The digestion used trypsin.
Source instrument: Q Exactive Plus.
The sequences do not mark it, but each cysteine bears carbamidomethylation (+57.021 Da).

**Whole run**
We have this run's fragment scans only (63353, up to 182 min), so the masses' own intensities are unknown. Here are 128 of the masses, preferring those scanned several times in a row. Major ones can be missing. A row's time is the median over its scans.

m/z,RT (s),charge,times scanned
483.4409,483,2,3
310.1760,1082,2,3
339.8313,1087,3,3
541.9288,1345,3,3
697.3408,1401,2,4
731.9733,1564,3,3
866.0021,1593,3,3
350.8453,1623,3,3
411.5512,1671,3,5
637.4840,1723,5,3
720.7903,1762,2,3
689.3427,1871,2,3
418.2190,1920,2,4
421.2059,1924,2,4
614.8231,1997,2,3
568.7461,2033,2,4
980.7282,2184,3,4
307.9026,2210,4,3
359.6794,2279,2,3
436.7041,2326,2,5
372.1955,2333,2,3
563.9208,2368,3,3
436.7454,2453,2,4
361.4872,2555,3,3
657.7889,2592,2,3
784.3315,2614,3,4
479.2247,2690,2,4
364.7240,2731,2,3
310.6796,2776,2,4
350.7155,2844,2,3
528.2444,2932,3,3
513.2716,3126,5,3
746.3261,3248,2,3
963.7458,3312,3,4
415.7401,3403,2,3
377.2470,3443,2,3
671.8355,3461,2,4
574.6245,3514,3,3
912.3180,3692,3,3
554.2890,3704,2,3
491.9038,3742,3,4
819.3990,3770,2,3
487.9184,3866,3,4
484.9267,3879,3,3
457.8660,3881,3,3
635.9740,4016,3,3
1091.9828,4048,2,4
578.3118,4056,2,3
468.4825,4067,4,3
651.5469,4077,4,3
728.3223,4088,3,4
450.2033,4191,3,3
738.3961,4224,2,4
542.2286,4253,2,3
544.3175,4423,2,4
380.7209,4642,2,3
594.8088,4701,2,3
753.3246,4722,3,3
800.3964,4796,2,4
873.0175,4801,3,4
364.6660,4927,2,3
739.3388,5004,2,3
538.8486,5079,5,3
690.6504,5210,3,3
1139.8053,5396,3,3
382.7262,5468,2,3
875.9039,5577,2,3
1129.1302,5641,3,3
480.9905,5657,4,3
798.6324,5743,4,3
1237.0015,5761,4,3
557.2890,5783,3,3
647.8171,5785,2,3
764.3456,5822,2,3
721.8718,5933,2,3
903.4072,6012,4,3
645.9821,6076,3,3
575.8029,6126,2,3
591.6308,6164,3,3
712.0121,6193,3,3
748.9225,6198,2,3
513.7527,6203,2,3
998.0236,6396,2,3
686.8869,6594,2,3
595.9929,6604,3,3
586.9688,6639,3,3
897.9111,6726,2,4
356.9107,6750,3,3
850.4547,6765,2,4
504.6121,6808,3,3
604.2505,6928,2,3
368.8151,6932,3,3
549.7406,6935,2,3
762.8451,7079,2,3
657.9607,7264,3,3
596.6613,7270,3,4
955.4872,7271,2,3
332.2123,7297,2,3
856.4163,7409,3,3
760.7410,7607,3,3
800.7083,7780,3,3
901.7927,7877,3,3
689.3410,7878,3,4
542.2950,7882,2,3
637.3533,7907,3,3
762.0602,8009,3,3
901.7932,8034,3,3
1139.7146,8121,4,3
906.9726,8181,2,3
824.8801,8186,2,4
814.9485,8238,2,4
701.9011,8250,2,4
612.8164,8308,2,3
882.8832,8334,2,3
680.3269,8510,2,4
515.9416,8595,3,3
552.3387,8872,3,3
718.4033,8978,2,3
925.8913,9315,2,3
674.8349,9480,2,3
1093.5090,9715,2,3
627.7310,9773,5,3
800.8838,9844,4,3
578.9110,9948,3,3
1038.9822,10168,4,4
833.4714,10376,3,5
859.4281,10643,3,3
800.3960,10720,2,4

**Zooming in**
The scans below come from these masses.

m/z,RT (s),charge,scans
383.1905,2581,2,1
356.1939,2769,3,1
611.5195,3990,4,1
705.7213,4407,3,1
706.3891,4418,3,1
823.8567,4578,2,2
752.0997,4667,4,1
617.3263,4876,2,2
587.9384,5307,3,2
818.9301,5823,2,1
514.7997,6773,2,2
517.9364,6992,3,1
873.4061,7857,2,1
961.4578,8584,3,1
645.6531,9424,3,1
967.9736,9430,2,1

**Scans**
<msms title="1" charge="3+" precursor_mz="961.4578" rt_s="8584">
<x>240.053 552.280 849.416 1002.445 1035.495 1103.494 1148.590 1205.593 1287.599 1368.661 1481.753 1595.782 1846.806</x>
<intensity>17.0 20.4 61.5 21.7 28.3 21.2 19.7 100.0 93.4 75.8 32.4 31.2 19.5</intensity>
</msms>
Fragment annotation:
y4+	552.280
y8+	1002.445
y9+ +T	1103.494
y11+ +PS	1287.599
b8+	849.416
b9+ +W	1035.495
b10+ +I	1148.590
b11+ +G	1205.593
b12+ +Y	1368.661
b13+ +I	1481.753
b14+ +N	1595.782
Top hit: (pyro)-QRPGQGLEWIGYINPSTGYTEYNQK - probable

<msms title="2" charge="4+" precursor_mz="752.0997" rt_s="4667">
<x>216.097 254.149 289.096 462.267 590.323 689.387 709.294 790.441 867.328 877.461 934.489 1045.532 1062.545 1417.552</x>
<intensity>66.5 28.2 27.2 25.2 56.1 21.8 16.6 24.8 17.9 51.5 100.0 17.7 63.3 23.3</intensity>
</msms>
Fragment annotation:
y4+	462.267
y5+ +Q	590.323
y6+ +V	689.387
y7+ +T	790.441
y8+ +S	877.461
y9+ +G	934.489
y10+ +Q	1062.545
b2+ +SQ	216.097
b13+	1417.552
b13++	709.294
y10-NH3+	1045.532
int(PVG)	254.149
int(CQ)	289.096
Top hit: SQASCSLQHSDSEPVGICQGSTVQSSLR - probable

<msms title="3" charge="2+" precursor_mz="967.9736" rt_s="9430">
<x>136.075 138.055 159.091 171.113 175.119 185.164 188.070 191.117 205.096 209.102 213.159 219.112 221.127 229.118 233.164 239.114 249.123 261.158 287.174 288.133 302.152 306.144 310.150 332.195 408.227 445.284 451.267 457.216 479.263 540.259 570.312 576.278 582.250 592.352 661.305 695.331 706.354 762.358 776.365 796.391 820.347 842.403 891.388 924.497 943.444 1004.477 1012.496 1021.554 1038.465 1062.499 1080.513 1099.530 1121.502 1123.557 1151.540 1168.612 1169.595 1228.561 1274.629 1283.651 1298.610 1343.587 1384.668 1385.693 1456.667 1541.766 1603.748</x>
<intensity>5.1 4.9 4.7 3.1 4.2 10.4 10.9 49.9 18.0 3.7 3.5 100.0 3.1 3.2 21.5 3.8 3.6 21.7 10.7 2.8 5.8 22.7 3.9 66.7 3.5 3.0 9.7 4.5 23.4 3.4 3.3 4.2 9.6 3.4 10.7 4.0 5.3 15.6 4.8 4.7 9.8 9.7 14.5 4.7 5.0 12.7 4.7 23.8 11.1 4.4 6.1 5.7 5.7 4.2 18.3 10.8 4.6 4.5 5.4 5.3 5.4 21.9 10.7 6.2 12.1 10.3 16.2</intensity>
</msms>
Fragment annotation:
y1+ +W	205.096
y2+ +T	306.144
y5+ +HAF	661.305
y6+ +T	762.358
y8+ +HI	1012.496
y9+ +S	1099.530
y10+ +E	1228.561
y11+ +D	1343.587
y12+ +I	1456.667
y13+ +F	1603.748
b2+ +AF	219.112
b3+ +I	332.195
b4+ +F	479.263
b5+ +I	592.352
b11+	1274.629
b12++ +H	706.354
y2-H2O+	288.133
a2+	191.117
a4+	451.267
int(HA)	209.102
int(FT-CO)	221.127
int(ID)	229.118
int(FI-CO)	233.164
int(TH)	239.114
int(FT)	249.123
int(FI)	261.158
int(THA)	310.150
int(FIF)	408.227
int(THAF)	457.216
Imm-W	159.091
Top hit: AFIFIDESHITHAFTW - secure

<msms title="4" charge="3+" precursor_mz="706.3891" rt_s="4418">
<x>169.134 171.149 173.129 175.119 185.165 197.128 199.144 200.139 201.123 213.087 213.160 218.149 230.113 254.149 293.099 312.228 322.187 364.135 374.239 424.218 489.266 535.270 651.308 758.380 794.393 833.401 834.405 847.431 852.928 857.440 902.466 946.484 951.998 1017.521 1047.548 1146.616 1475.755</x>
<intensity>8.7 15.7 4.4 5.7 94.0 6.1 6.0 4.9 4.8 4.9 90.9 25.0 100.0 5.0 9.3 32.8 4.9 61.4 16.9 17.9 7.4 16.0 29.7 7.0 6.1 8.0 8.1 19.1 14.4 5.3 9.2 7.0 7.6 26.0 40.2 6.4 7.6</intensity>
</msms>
Fragment annotation:
y2+ +AK	218.149
y4+ +GV	374.239
y5+ +D	489.266
y8+ +TQD	833.401
y9+ +L	946.484
y10+ +A	1017.521
b2+ +VL	213.160
b3+ +V	312.228
y2-H2O+	200.139
y2-NH3+	201.123
a2+	185.165
int(VV-CO)	171.149
int(VV)	199.144
int(TQ)	230.113
y8+ 13C	834.405
Top hit: VLVVTQGSNAKALTQDDGVAK picked at isotope +3 - uncertain; alternatively VLVVTQGSN(deam)AKALTQDDGVAK picked at isotope +2 - uncertain; alternatively VLVVTQ(deam)GSNAKALTQDDGVAK picked at isotope +2 - outside chance
Deamidation and a 13C precursor both add about 1 Da.

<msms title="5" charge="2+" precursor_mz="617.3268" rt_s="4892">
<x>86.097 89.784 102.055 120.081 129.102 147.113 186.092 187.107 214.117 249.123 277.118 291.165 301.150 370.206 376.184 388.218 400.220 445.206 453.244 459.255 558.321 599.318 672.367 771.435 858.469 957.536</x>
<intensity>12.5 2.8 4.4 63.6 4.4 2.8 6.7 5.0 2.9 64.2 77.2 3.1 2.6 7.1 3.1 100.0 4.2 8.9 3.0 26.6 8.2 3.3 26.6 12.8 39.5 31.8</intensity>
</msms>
Fragment annotation:
y1+ +K	147.113
y3+ +GS	291.165
y4+ +P	388.218
y5+ +A	459.255
y6+ +V	558.321
y7+ +N	672.367
y8+ +V	771.435
y9+ +S	858.469
y10+ +V	957.536
b2+ +FE	277.118
b3+ +V	376.184
y1-H2O+	129.102
y4-H2O+	370.206
b4-H2O+	445.206
a2+	249.123
int(VS)	187.107
int(VN)	214.117
int(SVN)	301.150
int(VSVN)	400.220
Imm-E	102.055
Imm-F	120.081
Top hit: FEVSVNVAPGSK - secure

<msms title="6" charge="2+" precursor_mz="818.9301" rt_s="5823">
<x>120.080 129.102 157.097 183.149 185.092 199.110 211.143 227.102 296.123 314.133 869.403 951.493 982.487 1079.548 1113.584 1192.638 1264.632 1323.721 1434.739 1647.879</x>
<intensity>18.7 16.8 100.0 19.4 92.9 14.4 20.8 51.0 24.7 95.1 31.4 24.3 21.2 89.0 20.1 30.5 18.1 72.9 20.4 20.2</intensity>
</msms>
Fragment annotation:
y10+	1113.584
y12+ +PI	1323.721
b2+ +SP	185.092
b3+ +E	314.133
y13-H2O+	1434.739
b3-H2O+	296.123
a2+	157.097
int(PI-CO)	183.149
int(PI)	211.143
int(PE)	227.102
Top hit: SPEPISTQTHSVQIL - probable

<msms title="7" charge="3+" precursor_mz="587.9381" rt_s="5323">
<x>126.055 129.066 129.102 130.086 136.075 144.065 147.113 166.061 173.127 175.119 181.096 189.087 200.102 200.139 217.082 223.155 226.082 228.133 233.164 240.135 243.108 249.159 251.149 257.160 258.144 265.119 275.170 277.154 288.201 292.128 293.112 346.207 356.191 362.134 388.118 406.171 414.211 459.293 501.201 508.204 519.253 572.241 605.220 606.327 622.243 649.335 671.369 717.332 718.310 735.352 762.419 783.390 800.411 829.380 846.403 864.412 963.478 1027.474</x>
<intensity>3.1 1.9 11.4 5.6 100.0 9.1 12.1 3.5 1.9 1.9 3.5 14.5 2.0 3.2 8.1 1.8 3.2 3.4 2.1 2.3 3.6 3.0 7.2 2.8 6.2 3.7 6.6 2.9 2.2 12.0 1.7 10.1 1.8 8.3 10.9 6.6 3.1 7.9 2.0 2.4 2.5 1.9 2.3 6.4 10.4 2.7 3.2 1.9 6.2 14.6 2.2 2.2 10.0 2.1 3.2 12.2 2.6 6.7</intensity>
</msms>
Fragment annotation:
y1+ +K	147.113
y2+ +Q	275.170
y3+ +A	346.207
y4+ +L	459.293
y5+ +M(ox)	606.327
y7+ +EE	864.412
y8+ +Y	1027.474
b2+ +DT	217.082
b4+ +YQ	508.204
b5+ +N	622.243
y1-H2O+	129.102
y1-NH3+	130.086
y2-H2O+	257.160
y2-NH3+	258.144
y6-CH4SO+	671.369
y7-CH4SO+	800.411
y7-H2O+	846.403
y8-CH4SO+	963.478
b3-H2O+	362.134
b5-NH3+	605.220
b6-NH3+	718.310
a2+	189.087
int(AQ)	200.102
int(NL-CO)	200.139
int(NL)	228.133
int(QN)	243.108
int(LY-CO)	249.159
int(TY)	265.119
int(LY)	277.154
int(YQ)	292.128
int(YE)	293.112
int(QNL)	356.191
int(YQN)	406.171
int(YQNL)	519.253
Imm-Y	136.075
Top hit: DTYQNLYEEM(ox)LAQK - secure

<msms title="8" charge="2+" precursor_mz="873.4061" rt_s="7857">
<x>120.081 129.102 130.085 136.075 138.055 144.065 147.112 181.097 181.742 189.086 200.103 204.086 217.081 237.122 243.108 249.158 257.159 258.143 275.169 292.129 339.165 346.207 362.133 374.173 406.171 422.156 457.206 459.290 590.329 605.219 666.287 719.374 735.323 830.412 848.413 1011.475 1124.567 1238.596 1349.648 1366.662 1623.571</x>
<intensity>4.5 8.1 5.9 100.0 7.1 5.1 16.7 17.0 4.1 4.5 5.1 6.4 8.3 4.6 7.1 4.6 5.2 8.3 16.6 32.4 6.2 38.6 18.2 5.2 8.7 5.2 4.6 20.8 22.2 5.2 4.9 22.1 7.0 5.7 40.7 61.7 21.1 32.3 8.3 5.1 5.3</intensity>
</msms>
Relative to scan 7, this peptide measures about 15.99 Da lighter. Recurring here: that scan's b2+, y1+, y2+, y3+ and y4+. Moved by the same mass: that scan's y5+ to 590.329, y7+ to 848.413, y8+ to 1011.475.
Fragment annotation:
y1+ +K	147.112
y2+ +Q	275.169
y3+ +A	346.207
y4+ +L	459.290
y5+ +M	590.329
y6+ +E	719.374
y7+ +E	848.413
y8+ +Y	1011.475
y9+ +L	1124.567
y10+ +N	1238.596
y11+ +Q	1366.662
b2+ +DT	217.081
b6+	735.323
y1-H2O+	129.102
y1-NH3+	130.085
y2-H2O+	257.159
y2-NH3+	258.143
y7-H2O+	830.412
y11-NH3+	1349.648
b3-H2O+	362.133
b5-NH3+	605.219
a2+	189.086
int(AQ)	200.103
int(QN)	243.108
int(YQ)	292.129
int(EML)	374.173
int(YQN)	406.171
int(YEE)	422.156
Imm-Y	136.075
Top hit: DTYQNLYEEMLAQK - secure

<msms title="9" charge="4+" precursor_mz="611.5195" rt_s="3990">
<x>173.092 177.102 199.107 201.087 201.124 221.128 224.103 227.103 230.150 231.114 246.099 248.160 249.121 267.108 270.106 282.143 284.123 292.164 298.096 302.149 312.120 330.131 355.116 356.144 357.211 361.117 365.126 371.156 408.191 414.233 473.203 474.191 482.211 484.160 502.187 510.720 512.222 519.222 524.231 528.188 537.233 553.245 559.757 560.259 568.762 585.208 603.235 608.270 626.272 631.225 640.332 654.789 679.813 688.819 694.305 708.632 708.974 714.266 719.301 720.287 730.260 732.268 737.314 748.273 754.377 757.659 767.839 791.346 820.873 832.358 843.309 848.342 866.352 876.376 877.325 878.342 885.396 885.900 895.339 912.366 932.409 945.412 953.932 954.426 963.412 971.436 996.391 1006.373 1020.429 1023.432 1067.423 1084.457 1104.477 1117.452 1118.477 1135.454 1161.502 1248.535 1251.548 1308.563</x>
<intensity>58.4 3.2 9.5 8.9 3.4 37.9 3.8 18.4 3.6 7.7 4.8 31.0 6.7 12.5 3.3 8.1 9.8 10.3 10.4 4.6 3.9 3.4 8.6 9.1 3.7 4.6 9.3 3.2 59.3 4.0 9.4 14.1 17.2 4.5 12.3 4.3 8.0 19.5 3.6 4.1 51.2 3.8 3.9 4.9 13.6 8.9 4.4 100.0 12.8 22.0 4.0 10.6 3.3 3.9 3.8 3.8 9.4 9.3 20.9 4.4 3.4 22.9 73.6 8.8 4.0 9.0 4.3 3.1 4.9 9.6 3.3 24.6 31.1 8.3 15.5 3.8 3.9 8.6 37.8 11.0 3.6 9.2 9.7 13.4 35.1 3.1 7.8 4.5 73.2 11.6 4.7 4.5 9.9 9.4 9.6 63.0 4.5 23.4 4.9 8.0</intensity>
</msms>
Fragment annotation:
y2+ +TK	248.160
y3+ +C	408.191
y4+ +E	537.233
y5+ +A	608.270
y6+ +E	737.314
y7+ +E	866.352
y8+ +P	963.412
y8++	482.211
y9+ +G	1020.429
y9++	510.720
y10+ +D	1135.454
y11+ +L	1248.535
y12++ +K	688.819
y14++ +TY	820.873
y15++ +E	885.396
y18+++ +GCH	708.632
y19+++ +F	757.659
y20+++ +T	791.346
b2+ +AT	173.092
b9+	1067.423
y2-H2O+	230.150
y4-H2O+	519.222
y6-H2O+	719.301
y6-NH3+	720.287
y7-H2O+	848.342
y8-H2O++	473.203
y10-H2O+	1117.452
y12-H2O++	679.813
b3-H2O+	302.149
a3+	292.164
int(PE-CO)	199.107
int(EA)	201.087
int(TF-CO)	221.128
int(PE)	227.103
int(TF-H2O)	231.114
int(TF)	249.121
int(HE)	267.108
int(DGP)	270.106
int(GPE)	284.123
int(CH)	298.096
int(EEA-H2O)	312.120
int(EEA)	330.131
int(GCH)	355.116
int(PEE)	356.144
int(KLD)	357.211
int(AEC)	361.117
int(FGC)	365.126
int(KLDG)	414.233
int(GCHE)	484.160
int(FGCH)	502.187
int(CHET)	528.188
Top hit: ATFGCHETYKLDGPEEAECTK - secure

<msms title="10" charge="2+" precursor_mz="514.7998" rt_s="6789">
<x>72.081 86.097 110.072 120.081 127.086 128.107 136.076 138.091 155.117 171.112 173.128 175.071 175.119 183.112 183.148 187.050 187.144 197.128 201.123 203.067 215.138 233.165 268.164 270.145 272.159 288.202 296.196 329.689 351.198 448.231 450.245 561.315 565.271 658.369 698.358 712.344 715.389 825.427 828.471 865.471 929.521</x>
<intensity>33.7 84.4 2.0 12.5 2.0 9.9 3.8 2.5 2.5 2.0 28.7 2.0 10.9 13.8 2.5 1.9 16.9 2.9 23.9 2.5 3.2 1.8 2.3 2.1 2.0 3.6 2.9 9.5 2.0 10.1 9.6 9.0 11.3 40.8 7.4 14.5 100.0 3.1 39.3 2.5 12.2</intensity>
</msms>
Fragment annotation:
y1+ +R	175.119
y2+ +I	288.202
y3+ +C	448.231
y4+ +L	561.315
y5+ +P	658.369
y5++	329.689
y6+ +G	715.389
y7+ +I	828.471
y8+ +T	929.521
b2+ +VT	201.123
y6-NH3+	698.358
b2-H2O+	183.112
b3-H2O+	296.196
a2+	173.128
int(IG)	171.112
int(TI-CO)	187.144
int(TI-H2O)	197.128
int(TI)	215.138
int(IGP)	268.164
int(TIG)	272.159
Imm-V	72.081
Imm-L/I	86.097
Top hit: VTIGPLCIR - secure

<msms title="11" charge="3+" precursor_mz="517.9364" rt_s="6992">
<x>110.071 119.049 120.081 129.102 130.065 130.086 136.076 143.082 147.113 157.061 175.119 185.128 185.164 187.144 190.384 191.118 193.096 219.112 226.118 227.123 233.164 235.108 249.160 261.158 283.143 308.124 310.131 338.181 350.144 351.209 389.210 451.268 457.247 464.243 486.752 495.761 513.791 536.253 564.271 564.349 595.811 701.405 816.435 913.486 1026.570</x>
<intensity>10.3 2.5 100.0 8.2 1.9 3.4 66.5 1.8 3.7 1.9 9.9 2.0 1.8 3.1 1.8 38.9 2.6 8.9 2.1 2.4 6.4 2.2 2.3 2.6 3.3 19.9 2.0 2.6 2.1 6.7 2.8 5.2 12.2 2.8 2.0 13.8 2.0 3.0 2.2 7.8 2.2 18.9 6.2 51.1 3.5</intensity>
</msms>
Fragment annotation:
y1+ +R	175.119
y2+ +Y	338.181
y3+ +L	451.268
y4+ +I	564.349
y5+ +H	701.405
y5++	351.209
y6+ +D	816.435
y7+ +P	913.486
y7++	457.247
y8+ +L	1026.570
y8++	513.791
b2+ +AF	219.112
a2+	191.118
int(FS)	235.108
int(SGY)	308.124
int(PDH)	350.144
Imm-H	110.071
Imm-F	120.081
Imm-Y	136.076
Top hit: AFSGYLPDHILYR - secure

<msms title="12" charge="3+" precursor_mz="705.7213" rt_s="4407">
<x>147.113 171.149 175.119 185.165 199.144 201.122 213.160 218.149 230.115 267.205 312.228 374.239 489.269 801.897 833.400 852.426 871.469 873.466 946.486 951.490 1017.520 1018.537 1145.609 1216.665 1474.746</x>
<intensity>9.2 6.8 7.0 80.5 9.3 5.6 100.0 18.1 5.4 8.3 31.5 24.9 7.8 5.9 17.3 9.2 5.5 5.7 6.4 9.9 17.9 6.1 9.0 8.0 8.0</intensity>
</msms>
Fragment annotation:
y1+ +K	147.113
y2+ +A	218.149
y4+ +GV	374.239
y5+ +D	489.269
y8+ +TQD	833.400
y9+ +L	946.486
y10+ +A	1017.520
y11+ +K	1145.609
y12+ +A	1216.665
y15+ +GSN	1474.746
y16++ +Q	801.897
y17++ +T	852.426
y19++ +VV	951.490
b2+ +VL	213.160
b3+ +V	312.228
y2-NH3+	201.122
a2+	185.165
int(VV-CO)	171.149
int(VV)	199.144
int(TQ)	230.115
Top hit: VLVVTQGSNAKALTQDDGVAK picked at isotope +1 - secure

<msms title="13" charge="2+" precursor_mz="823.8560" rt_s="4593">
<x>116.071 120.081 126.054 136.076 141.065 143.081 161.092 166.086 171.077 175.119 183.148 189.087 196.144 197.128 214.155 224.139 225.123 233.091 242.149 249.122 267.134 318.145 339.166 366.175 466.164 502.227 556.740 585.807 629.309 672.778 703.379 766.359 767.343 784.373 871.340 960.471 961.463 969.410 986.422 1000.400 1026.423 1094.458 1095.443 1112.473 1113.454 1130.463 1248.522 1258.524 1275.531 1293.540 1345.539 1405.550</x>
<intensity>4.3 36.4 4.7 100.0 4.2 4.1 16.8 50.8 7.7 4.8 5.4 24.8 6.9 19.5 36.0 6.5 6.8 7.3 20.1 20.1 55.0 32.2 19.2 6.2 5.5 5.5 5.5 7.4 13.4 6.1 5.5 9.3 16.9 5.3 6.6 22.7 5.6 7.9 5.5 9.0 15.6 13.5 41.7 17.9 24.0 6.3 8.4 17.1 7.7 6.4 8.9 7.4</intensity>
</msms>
Fragment annotation:
y1+ +F	166.086
y2+ +T	267.134
y9+	1000.400
y12+ +NYQ	1405.550
b2+ +QL	242.149
b6+	784.373
b8+ +SD	986.422
b11+ +GSY	1293.540
y2-H2O+	249.122
b2-H2O+	224.139
b2-NH3+	225.123
b3-NH3+	339.166
b4-NH3+	502.227
b5-H2O+	629.309
b6-H2O+	766.359
b6-NH3+	767.343
b8-NH3+	969.410
b9-NH3+	1026.423
b10-H2O+	1112.473
b10-NH3+	1113.454
b10-H2O++	556.740
b11-H2O+	1275.531
a2+	214.155
int(ST-CO)	161.092
int(ST-H2O)	171.077
int(ST)	189.087
Imm-F	120.081
Imm-Y	136.076
Top hit: QLNYQHSDGSYSTF - secure

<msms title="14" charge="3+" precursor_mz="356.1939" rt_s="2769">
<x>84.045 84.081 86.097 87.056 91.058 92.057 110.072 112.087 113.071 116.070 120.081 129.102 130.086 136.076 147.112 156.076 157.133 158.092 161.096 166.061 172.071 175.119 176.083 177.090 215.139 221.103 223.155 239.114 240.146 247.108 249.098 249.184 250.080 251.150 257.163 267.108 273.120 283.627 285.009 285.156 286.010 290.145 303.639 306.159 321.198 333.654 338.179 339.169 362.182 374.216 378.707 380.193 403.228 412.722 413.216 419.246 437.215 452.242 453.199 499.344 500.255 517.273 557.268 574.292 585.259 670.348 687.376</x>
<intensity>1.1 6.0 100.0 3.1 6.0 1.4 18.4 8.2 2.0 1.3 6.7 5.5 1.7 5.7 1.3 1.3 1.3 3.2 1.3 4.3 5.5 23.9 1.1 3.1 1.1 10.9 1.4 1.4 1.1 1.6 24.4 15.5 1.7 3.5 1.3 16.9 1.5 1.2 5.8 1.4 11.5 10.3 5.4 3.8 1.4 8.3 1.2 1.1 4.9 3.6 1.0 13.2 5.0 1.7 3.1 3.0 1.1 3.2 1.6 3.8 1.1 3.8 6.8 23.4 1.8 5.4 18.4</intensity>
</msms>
Fragment annotation:
y1+ +R	175.119
y2+ +D	290.145
y3+ +L	403.228
y4+ +N	517.273
y5+ +G	574.292
y6+ +I	687.376
y7++ +H	412.722
b3+ +IEH	380.193
y1-NH3+	158.092
y2-NH3+	273.120
y5-NH3+	557.268
y6-NH3+	670.348
b3-H2O+	362.182
a2+	215.139
int(GN)	172.071
int(HI-CO)	223.155
int(EH-CO)	239.114
int(EH-H2O)	249.098
int(HI)	251.150
int(EH)	267.108
int(IGN)	285.156
int(EHIG)	437.215
Imm-E-H2O	84.045
Imm-L/I	86.097
Imm-N	87.056
Imm-H	110.072
Imm-R-NH3	112.087
Top hit: IEHIGNLDR - secure

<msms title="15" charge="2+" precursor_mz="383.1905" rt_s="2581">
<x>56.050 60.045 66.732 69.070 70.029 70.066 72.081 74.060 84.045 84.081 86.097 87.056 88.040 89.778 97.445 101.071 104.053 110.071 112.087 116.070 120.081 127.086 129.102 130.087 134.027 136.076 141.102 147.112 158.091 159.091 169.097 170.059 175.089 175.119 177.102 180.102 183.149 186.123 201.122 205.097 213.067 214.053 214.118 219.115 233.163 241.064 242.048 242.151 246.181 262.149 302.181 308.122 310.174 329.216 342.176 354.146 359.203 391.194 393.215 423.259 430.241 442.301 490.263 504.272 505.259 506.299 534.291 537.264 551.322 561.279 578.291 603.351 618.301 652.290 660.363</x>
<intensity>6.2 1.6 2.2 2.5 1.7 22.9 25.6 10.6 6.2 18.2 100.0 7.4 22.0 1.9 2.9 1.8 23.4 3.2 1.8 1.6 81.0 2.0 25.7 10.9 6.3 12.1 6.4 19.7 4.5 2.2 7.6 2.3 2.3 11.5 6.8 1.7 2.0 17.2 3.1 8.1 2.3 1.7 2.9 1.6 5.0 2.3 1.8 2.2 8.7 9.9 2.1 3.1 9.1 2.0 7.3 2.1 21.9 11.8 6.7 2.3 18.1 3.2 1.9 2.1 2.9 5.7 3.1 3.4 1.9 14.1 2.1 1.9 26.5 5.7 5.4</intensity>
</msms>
Fragment annotation:
y1+ +R	175.119
y2+ +S	262.149
y3+ +P	359.203
y4+ +A	430.241
y5+ +M	561.279
y6+ +G	618.301
b2+ +FG	205.097
y1-NH3+	158.091
y3-NH3+	342.176
a2+	177.102
Imm-S	60.045
Imm-P	70.066
Imm-M	104.053
Imm-R-NH3	112.087
Imm-F	120.081
Top hit: FGMAPSR - probable

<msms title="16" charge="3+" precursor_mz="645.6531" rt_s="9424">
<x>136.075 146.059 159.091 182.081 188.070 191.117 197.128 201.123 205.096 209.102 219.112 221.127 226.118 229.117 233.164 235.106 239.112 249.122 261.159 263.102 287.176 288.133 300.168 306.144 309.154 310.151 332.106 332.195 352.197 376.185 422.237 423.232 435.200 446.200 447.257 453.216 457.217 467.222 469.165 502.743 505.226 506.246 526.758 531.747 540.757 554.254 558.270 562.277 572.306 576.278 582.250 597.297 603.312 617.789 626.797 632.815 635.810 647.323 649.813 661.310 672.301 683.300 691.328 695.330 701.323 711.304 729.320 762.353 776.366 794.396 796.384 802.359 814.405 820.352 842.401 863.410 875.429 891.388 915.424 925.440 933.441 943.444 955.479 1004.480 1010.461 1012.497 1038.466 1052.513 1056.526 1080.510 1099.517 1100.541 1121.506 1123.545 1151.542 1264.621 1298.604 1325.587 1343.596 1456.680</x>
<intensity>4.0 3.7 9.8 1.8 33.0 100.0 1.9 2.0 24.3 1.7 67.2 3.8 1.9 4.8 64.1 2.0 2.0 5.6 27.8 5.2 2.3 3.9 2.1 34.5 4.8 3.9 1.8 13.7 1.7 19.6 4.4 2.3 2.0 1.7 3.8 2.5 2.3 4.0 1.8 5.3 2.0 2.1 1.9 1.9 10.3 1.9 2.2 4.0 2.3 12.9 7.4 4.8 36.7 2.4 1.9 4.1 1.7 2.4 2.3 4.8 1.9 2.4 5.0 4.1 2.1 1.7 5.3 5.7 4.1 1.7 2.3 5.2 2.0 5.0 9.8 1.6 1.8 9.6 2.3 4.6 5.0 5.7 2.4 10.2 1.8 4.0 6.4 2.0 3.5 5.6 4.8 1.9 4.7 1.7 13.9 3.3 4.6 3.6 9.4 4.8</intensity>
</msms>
Same neutral mass as scan 3, at another charge and at about the same time. Shared peaks include that scan's y1+, y2+, y5+, y6+, y8+, y9+, y11+ and y12+.
Fragment annotation:
y1+ +W	205.096
y2+ +T	306.144
y3+ +F	453.216
y5+ +HA	661.310
y6+ +T	762.353
y7+ +I	875.429
y8+ +H	1012.497
y9+ +S	1099.517
y11+ +DE	1343.596
y11++	672.301
y12+ +I	1456.680
b2+ +AF	219.112
b3+ +I	332.195
y2-H2O+	288.133
y3-H2O+	435.200
y11-H2O+	1325.587
a2+	191.117
int(THA)	310.151
int(DES)	332.106
int(HIT)	352.197
int(FID)	376.185
int(ITHA)	423.232
int(THAF)	457.217
int(ESHI)	467.222
int(DESH)	469.165
int(FIDE)	505.226
Imm-W	159.091
Top hit: AFIFIDESHITHAFTW - secure

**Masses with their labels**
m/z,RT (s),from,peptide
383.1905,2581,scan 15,FGMAPSR
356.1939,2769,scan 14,IEHIGNLDR
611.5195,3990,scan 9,ATFGCHETYKLDGPEEAECTK
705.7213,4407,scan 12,VLVVTQGSNAKALTQDDGVAK picked at isotope +1
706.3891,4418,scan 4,VLVVTQGSNAKALTQDDGVAK picked at isotope +3 (uncertain)
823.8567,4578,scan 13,QLNYQHSDGSYSTF
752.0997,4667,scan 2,SQASCSLQHSDSEPVGICQGSTVQSSLR
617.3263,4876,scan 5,FEVSVNVAPGSK
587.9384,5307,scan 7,DTYQNLYEEM(ox)LAQK
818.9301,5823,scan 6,SPEPISTQTHSVQIL
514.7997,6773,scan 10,VTIGPLCIR
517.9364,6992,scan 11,AFSGYLPDHILYR
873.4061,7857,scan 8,DTYQNLYEEMLAQK
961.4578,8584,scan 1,(pyro)-QRPGQGLEWIGYINPSTGYTEYNQK
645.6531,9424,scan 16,AFIFIDESHITHAFTW
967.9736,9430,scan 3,AFIFIDESHITHAFTW